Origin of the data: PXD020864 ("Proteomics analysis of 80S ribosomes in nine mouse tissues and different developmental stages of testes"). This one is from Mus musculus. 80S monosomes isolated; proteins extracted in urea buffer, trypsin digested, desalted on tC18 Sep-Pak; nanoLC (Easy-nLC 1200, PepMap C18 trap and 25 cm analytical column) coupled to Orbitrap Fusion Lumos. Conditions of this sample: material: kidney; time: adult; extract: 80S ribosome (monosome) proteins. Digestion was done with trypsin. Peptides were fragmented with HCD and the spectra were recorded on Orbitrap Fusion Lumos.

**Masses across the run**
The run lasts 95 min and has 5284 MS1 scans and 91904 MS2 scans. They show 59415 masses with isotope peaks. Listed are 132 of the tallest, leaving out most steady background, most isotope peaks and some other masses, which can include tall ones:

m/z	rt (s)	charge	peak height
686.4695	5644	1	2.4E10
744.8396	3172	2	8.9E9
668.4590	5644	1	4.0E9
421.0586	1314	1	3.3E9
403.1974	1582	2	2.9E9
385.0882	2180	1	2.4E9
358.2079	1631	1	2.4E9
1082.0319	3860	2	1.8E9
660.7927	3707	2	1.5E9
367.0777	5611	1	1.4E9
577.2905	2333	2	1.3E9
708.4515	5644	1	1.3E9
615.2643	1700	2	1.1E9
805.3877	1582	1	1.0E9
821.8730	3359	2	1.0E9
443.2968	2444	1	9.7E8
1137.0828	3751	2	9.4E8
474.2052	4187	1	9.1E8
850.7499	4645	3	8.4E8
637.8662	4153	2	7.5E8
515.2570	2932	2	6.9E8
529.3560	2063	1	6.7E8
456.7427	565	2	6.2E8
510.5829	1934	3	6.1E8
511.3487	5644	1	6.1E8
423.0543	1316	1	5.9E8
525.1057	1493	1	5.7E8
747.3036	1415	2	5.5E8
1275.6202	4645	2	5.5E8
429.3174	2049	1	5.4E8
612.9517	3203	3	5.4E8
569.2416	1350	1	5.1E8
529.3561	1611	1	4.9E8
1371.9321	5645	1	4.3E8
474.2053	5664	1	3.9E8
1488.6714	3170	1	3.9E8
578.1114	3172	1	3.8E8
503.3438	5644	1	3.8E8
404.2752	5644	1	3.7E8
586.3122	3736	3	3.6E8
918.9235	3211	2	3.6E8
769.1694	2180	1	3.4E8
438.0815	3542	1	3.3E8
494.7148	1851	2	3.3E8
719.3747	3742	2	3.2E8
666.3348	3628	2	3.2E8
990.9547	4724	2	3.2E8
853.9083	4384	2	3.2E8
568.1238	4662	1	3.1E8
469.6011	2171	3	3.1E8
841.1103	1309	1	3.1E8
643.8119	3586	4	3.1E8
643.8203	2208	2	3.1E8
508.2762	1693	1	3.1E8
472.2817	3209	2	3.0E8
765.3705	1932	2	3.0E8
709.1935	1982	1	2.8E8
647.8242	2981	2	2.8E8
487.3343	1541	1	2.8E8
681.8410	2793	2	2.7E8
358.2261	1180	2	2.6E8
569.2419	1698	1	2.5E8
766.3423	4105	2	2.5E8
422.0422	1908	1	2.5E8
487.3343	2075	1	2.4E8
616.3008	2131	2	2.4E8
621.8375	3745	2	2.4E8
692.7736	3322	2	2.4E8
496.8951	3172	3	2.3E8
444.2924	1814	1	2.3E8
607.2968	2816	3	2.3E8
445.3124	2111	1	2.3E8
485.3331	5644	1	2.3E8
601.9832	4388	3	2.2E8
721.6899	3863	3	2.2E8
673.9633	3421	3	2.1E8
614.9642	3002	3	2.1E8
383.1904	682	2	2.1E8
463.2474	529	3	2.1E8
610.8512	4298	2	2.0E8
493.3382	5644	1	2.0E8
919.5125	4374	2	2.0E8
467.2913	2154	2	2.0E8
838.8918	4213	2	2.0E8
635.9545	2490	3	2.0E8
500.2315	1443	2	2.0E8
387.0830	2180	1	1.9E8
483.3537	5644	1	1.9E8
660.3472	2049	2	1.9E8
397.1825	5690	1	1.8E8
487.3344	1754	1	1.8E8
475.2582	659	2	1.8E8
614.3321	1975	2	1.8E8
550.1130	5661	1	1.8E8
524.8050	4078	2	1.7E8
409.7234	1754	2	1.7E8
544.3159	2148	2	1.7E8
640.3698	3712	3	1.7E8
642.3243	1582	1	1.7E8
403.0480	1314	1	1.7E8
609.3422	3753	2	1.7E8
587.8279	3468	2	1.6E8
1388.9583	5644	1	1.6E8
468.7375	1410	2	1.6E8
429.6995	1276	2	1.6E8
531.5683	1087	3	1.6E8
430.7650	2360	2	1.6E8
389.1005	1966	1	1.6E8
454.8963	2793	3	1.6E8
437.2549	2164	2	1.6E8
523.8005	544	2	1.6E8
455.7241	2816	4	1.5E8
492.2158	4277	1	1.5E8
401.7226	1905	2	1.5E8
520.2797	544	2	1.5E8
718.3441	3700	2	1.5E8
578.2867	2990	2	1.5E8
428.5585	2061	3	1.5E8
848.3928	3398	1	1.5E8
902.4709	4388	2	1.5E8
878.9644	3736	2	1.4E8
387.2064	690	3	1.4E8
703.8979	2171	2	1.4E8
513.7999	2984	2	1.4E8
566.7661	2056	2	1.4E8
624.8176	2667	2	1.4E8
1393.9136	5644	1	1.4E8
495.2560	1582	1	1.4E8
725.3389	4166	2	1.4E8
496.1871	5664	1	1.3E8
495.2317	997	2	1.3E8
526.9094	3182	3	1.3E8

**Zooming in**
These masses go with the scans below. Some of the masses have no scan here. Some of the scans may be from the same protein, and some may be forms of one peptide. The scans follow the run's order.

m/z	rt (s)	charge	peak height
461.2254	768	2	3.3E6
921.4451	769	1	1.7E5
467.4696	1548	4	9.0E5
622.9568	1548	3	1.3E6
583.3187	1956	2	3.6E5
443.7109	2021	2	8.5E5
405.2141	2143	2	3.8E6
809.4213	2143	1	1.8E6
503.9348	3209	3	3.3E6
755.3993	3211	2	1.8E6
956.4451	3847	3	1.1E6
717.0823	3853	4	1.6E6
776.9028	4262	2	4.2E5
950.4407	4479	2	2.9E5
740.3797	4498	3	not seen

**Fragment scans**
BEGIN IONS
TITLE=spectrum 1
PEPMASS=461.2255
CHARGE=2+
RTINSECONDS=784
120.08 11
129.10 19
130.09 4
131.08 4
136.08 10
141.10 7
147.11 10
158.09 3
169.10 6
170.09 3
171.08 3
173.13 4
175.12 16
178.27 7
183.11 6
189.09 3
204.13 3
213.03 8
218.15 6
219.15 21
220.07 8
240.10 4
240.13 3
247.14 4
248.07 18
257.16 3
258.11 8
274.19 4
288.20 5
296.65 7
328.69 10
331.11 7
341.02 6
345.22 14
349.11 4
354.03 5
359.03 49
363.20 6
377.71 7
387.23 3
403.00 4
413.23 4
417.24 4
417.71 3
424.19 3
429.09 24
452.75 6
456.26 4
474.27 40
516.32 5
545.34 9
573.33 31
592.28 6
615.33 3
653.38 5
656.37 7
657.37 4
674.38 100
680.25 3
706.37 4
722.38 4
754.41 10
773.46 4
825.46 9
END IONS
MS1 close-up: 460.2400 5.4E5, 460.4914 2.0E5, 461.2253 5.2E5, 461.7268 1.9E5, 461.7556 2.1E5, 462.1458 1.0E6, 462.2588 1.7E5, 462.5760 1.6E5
Explained peaks: {"y1": 175.12, "y2": 274.19, "y3": 345.22, "y4": 474.27, "y5": 573.33, "y6": 674.38, "y7^2": 417.71, "b2": 248.07, "b3": 349.11, "y1-NH3": 158.09, "y2-NH3": 257.16, "y4-H2O": 456.26, "y6-H2O": 656.37, "y6-H2O^2": 328.69, "b3-H2O": 331.11, "a2": 220.07}
Suggested sequence: SC[Carbamidomethyl]TVEAVR, probability 0.99

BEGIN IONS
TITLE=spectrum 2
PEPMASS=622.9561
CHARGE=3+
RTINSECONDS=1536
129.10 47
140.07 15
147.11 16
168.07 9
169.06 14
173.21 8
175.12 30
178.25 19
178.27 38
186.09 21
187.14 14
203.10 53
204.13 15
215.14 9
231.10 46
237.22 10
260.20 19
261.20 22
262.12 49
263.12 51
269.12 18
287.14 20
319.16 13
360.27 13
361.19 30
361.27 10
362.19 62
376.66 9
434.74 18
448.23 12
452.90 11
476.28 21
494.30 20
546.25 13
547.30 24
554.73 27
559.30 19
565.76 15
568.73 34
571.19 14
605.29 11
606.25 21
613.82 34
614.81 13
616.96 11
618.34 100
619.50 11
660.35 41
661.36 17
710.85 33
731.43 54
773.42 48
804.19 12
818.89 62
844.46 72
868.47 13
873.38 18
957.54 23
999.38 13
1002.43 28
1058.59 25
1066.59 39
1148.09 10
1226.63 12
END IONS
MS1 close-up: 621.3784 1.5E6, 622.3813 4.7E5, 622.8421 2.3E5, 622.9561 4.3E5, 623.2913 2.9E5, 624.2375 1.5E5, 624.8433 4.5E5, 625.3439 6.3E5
Explained peaks: {"y1": 175.12, "y3": 448.23, "y4": 547.30, "y5": 618.34, "y6": 731.43, "y7": 868.47, "y7^2": 434.74, "y9": 1066.59, "y10": 1226.63, "y10^2": 613.82, "y12^2": 710.85, "y14^2": 818.89, "b2": 231.10, "b9": 999.38, "b10^2": 568.73, "y10-NH3^2": 605.29, "a2": 203.10, "parent-H2O^3": 616.96}
Suggested sequence: TESEGHC[Carbamidomethyl]PTHIAVLC[Carbamidomethyl]R, probability 0.99
Apparently also in the isolation window: GQTLALTQQQR [z=2] - b2 186.09, b3 287.14, y4 559.30, y5 660.35, y6 773.42, y7 844.46, y8 957.54

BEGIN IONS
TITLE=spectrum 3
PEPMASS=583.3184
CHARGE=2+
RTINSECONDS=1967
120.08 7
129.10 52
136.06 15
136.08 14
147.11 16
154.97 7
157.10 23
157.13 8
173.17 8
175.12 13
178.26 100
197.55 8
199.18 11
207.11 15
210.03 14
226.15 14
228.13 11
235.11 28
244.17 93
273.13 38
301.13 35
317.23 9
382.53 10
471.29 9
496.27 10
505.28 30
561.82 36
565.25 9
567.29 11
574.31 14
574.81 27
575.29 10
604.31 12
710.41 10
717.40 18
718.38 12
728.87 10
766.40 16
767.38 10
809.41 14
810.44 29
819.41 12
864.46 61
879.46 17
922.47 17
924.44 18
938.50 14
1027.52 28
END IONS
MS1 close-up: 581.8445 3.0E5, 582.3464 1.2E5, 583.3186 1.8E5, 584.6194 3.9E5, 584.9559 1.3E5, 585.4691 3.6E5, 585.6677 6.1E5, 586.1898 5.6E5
Explained peaks: {"y1": 147.11, "y2": 244.17, "y4": 471.29, "y7": 810.44, "y8": 938.50, "y9^2": 505.28, "b1": 157.10, "b2": 228.13, "b8": 922.47, "y2-H2O": 226.15, "y9-H2O^2": 496.27, "a1": 129.10, "parent-H2O^2": 574.31, "parent-NH3^2": 574.81}
Suggested sequence: [Carbamyl]-LAQTHTNIPK, probability 0.90

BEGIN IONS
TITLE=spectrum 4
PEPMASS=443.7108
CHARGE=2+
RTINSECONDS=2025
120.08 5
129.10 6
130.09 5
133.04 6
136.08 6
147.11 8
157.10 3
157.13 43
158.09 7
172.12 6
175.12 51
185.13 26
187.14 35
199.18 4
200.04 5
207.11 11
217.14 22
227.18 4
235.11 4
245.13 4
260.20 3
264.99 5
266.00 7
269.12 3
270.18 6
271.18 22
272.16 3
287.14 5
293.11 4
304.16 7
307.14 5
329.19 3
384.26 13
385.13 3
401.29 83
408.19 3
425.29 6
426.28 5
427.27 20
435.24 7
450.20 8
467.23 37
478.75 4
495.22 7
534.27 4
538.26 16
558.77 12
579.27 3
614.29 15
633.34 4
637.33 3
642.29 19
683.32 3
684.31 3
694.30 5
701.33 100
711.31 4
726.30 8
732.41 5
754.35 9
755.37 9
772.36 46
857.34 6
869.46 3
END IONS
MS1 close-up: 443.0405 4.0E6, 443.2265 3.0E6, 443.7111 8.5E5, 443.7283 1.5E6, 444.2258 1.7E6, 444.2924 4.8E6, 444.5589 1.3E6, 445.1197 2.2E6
Explained peaks: {"y1": 147.11, "y2": 307.14, "y3": 408.19, "y4": 495.22, "y5": 642.29, "y6": 755.37, "b2": 245.13, "y1-H2O": 129.10, "y1-NH3": 130.09, "a2": 217.14, "imm. F": 120.08, "imm. C(cam)": 133.04}
Suggested sequence: MLFSTC[Carbamidomethyl]K, probability 0.90
Apparently also in the isolation window: DPHLAC[Carbamidomethyl]VAYER [z=3] - y1 175.12, y2 304.16, y3 467.23, b5 534.27, y4 538.26, y5 637.33, b6 694.30

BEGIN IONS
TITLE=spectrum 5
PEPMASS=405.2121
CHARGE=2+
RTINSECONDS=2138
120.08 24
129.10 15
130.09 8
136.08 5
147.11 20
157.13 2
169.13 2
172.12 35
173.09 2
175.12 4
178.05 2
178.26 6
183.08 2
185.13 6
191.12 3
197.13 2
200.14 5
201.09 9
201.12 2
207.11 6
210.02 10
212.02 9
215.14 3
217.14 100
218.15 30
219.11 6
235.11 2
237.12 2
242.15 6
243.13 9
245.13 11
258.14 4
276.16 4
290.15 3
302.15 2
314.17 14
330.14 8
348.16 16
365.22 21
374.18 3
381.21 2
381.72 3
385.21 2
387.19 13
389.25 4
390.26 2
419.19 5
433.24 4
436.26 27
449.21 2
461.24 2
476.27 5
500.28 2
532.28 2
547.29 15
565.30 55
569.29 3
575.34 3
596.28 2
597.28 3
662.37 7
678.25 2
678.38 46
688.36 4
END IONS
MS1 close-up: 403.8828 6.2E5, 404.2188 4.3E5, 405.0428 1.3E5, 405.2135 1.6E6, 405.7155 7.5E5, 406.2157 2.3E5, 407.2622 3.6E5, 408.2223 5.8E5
Explained peaks: {"y1": 147.11, "y2": 218.15, "y3": 365.22, "y4": 436.26, "y5": 565.30, "y6": 678.38, "b2": 245.13, "b3": 374.18, "y1-H2O": 129.10, "y1-NH3": 130.09, "y2-H2O": 200.14, "y2-NH3": 201.12, "y5-H2O": 547.29, "a2": 217.14, "internal EA-CO": 173.09, "internal EA-H2O": 183.08, "internal AF-CO": 191.12, "internal EA": 201.09, "internal LE-CO": 215.14, "internal AF": 219.11, "internal LE": 243.13, "internal AFA": 290.15, "internal LEA": 314.17, "internal EAF-H2O": 330.14, "internal EAF": 348.16, "internal EAFA": 419.19, "internal LEAF": 461.24, "imm. F": 120.08}
Suggested sequence: MLEAFAK, probability 0.90

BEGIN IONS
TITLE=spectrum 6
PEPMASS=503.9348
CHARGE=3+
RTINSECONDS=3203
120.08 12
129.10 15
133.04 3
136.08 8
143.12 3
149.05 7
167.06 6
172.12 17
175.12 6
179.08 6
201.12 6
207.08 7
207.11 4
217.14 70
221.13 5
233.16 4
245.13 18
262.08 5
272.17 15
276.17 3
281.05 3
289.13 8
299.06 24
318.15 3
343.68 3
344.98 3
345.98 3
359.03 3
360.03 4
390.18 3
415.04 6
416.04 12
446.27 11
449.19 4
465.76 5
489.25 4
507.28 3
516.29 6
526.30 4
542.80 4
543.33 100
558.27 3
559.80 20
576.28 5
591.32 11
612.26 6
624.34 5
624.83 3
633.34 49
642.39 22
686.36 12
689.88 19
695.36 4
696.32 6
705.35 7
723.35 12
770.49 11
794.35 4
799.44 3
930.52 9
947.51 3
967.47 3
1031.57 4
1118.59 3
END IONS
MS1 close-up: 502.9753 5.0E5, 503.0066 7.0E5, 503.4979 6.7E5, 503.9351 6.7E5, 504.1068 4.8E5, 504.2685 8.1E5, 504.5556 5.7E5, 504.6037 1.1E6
Compared with scan 4, this peptide measures about 623.38 Da heavier. The peaks in common include that scan's b2. Moved by the same mass: scan 4's y1 to 770.49 (y7 here), y2 to 930.52 (y8 here), y3 to 1031.57 (y9 here), y4 to 1118.59 (y10 here).
Explained peaks: {"y1": 175.12, "y2": 276.17, "y4": 446.27, "y5": 543.33, "y5^2": 272.17, "y6": 642.39, "y7": 770.49, "y8": 930.52, "y8^2": 465.76, "y9": 1031.57, "y9^2": 516.29, "y10": 1118.59, "y10^2": 559.80, "y11^2": 633.34, "y12^2": 689.88, "b2": 245.13, "b8": 967.47, "y5-NH3": 526.30, "y9-H2O^2": 507.28, "y11-NH3^2": 624.83, "a2": 217.14, "internal TC[Carbamidomethyl]": 262.08, "internal C[Carbamidomethyl]K": 289.13, "internal TC[Carbamidomethyl]K": 390.18, "internal TC[Carbamidomethyl]KV": 489.25, "imm. F": 120.08, "imm. C(cam)": 133.04}
Suggested sequence: MLFSTC[Carbamidomethyl]KVPGITR, probability 0.99

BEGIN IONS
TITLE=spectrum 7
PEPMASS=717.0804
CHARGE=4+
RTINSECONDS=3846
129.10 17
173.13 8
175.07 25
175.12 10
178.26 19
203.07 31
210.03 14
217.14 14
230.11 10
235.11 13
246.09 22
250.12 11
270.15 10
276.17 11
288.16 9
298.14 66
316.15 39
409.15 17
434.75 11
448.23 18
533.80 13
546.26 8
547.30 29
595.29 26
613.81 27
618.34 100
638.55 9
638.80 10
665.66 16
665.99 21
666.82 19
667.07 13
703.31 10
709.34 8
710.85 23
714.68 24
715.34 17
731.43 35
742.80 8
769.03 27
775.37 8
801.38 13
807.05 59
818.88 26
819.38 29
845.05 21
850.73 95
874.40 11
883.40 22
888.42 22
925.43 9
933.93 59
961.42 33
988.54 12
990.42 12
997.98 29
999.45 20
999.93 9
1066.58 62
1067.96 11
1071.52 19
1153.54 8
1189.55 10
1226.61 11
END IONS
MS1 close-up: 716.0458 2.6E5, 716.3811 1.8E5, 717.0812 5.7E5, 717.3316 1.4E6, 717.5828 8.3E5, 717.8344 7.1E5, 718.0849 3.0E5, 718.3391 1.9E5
Relative to scan 2, this peptide measures about 998.45 Da heavier. Shared peaks include scan 2's y4, y5, y6, y7^2, y9, y10^2, y12^2 and y14^2. Moved by the same mass, divided by the ion's charge: scan 2's b10^2 to 1067.96 (b18^2 here).
Explained peaks: {"y1": 175.12, "y3": 448.23, "y4": 547.30, "y5": 618.34, "y6": 731.43, "y7^2": 434.75, "y9": 1066.58, "y9^2": 533.80, "y10": 1226.61, "y10^2": 613.81, "y12^2": 710.85, "y13^2": 775.37, "y14^2": 818.88, "y14^3": 546.26, "y15^2": 883.40, "y16^2": 933.93, "y17^2": 997.98, "y17^3": 665.66, "y18^2": 1071.52, "y18^3": 714.68, "y19^3": 769.03, "y20^3": 807.05, "y21^3": 850.73, "y22^3": 888.42, "b2": 203.07, "b3": 316.15, "b8": 999.45, "b18^2": 1067.96, "y15-H2O^2": 874.40, "y16-NH3^2": 925.43, "b3-H2O": 298.14, "b17-H2O^2": 990.42, "a2": 175.07, "a3": 288.16, "internal MN": 246.09, "internal FK": 276.17, "internal MNY": 409.15, "y17^3 M+1": 665.99, "y14^2 M+1": 819.38}
Suggested sequence: DSIMNYFKTESEGHC[Carbamidomethyl]PTHIAVLC[Carbamidomethyl]R, probability 0.99

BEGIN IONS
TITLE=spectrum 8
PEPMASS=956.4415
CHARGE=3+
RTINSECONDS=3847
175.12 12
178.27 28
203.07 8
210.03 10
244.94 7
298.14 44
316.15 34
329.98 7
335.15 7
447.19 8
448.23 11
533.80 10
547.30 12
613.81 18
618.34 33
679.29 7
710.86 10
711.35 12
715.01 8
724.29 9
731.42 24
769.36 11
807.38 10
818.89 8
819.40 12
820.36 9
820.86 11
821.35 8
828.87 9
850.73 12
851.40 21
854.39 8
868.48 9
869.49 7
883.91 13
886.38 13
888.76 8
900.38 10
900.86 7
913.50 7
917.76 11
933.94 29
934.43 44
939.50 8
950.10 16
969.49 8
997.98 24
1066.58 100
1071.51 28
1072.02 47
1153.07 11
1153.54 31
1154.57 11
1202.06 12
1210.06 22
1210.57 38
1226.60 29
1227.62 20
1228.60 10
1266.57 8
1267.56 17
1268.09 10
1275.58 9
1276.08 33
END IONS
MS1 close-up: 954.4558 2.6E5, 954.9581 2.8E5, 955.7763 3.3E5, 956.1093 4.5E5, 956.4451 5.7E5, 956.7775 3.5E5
Explained peaks: {"y1": 175.12, "y2": 335.15, "y3": 448.23, "y4": 547.30, "y5": 618.34, "y6": 731.42, "y7": 868.48, "y9": 1066.58, "y9^2": 533.80, "y10": 1226.60, "y10^2": 613.81, "y12^2": 710.86, "y14^2": 818.89, "y16^2": 933.94, "y17^2": 997.98, "y18^2": 1071.51, "y19^2": 1153.07, "y20^2": 1210.06, "y21^2": 1275.58, "y21^3": 850.73, "b2": 203.07, "b3": 316.15, "b4": 447.19, "b6": 724.29, "b14^2": 820.36, "b15^2": 900.38, "y21-H2O^2": 1266.57, "b3-H2O": 298.14, "parent-NH3^3": 950.10, "y14^2 M+1": 819.40, "b14^2 M+1": 820.86, "y18^2 M+1": 1072.02, "y20^2 M+1": 1210.57, "y21^2 M+1": 1276.08}
Suggested sequence: DSIMNYFKTESEGHC[Carbamidomethyl]PTHIAVLC[Carbamidomethyl]R with an M+2 precursor, probability 0.95

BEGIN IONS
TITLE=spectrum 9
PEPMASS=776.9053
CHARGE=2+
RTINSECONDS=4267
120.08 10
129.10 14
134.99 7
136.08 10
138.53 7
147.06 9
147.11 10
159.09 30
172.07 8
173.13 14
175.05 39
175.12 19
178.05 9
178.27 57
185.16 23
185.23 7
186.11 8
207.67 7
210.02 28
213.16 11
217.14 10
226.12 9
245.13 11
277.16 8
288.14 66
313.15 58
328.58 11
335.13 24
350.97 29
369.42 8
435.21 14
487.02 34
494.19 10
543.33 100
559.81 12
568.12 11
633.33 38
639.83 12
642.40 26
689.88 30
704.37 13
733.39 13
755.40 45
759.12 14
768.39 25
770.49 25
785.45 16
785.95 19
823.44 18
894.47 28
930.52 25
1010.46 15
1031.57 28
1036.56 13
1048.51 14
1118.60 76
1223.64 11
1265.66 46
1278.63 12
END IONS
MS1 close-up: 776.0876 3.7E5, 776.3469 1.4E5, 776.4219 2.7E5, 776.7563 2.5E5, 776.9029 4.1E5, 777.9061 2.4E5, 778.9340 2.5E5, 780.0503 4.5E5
Against scan 6, the neutral mass is about 43.01 Da heavier. Shared peaks include scan 6's y6, y7, y8, y9, y10, y10^2, y11^2 and y12^2. Moved by the same mass: that scan's b2 to 288.14.
Explained peaks: {"y1": 175.12, "y5": 543.33, "y6": 642.40, "y7": 770.49, "y8": 930.52, "y9": 1031.57, "y10": 1118.60, "y10^2": 559.81, "y11": 1265.66, "y11^2": 633.33, "y12^2": 689.88, "b1": 175.05, "b2": 288.14, "b3": 435.21, "b8": 1010.46, "a1": 147.06, "parent-NH3^2": 768.39, "imm. F": 120.08}
Suggested sequence: [Carbamyl]-MLFSTC[Carbamidomethyl]KVPGITR, probability 0.90

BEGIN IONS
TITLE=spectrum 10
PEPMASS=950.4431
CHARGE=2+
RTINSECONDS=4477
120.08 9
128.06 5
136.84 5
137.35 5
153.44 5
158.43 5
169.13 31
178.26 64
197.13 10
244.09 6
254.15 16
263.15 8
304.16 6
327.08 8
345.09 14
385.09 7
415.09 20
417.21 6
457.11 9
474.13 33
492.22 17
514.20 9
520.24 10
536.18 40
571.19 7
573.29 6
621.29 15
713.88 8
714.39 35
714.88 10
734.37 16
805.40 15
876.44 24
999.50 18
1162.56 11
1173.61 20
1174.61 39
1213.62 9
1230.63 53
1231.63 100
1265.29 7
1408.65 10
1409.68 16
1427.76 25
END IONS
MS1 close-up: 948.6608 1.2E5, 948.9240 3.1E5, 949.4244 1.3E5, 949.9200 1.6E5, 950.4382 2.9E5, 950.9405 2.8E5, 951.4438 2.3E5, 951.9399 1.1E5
Explained peaks: {"y2": 304.16, "y4": 520.24, "y5": 621.29, "y6": 734.37, "y7": 805.40, "y8": 876.44, "y11": 1173.61, "y12": 1230.63, "y14^2": 713.88, "b3": 345.09, "b4": 474.13, "b5": 571.19, "y12-NH3": 1213.62, "b3-H2O": 327.08, "b4-NH3": 457.11, "internal PVG": 254.15}
Suggested sequence: C[Carbamidomethyl]SN[Ammonia-loss]EPVGPSIAALTSEER, probability 0.75; or something unlisted, probability 0.25

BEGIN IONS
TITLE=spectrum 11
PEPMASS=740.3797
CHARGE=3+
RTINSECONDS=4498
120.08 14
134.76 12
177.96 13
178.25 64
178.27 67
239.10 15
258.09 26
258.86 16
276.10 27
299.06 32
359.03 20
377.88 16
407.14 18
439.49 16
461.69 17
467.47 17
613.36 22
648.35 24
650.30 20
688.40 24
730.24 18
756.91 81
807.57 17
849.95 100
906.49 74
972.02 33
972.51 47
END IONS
Explained peaks: {"y11^2": 756.91, "y12^2": 849.95, "y13^2": 906.49, "y14^2": 972.02, "b3": 276.10, "b4": 407.14, "b3-H2O": 258.09}
Suggested sequence: GSMMLWHNLNYWQLLRR with an M+1 precursor, probability 0.90

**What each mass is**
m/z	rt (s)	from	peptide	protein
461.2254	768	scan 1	SC[Carbamidomethyl]TVEAVR	Crot
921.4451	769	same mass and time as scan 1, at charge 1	SC[Carbamidomethyl]TVEAVR	Crot
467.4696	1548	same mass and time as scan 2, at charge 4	TESEGHC[Carbamidomethyl]PTHIAVLC[Carbamidomethyl]R	Crot
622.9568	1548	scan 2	TESEGHC[Carbamidomethyl]PTHIAVLC[Carbamidomethyl]R	Crot
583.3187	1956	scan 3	[Carbamyl]-LAQTHTNIPK	Dpep1
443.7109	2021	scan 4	MLFSTC[Carbamidomethyl]K	Crot
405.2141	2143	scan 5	MLEAFAK	Crot
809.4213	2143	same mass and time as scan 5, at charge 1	MLEAFAK	Crot
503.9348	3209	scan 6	MLFSTC[Carbamidomethyl]KVPGITR	Crot
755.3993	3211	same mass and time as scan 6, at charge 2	MLFSTC[Carbamidomethyl]KVPGITR	Crot
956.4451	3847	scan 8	DSIMNYFKTESEGHC[Carbamidomethyl]PTHIAVLC[Carbamidomethyl]R with an M+2 precursor	Crot
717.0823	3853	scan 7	DSIMNYFKTESEGHC[Carbamidomethyl]PTHIAVLC[Carbamidomethyl]R	Crot
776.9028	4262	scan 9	[Carbamyl]-MLFSTC[Carbamidomethyl]KVPGITR	Crot
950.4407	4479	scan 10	C[Carbamidomethyl]SN[Ammonia-loss]EPVGPSIAALTSEER (uncertain)	Crot, if the peptide is right
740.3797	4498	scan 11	GSMMLWHNLNYWQLLRR with an M+1 precursor	Crot

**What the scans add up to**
- Scans 1, 2, 4, 5, 6, 7, 8, 9 and 11: 7 peptides of Peroxisomal carnitine O-octanoyltransferase (Crot, Q9DC50). These scans cover residues 125-141, 161-197, 457-464 and 483-489 of its 612 residues. Scan 10 may belong here too.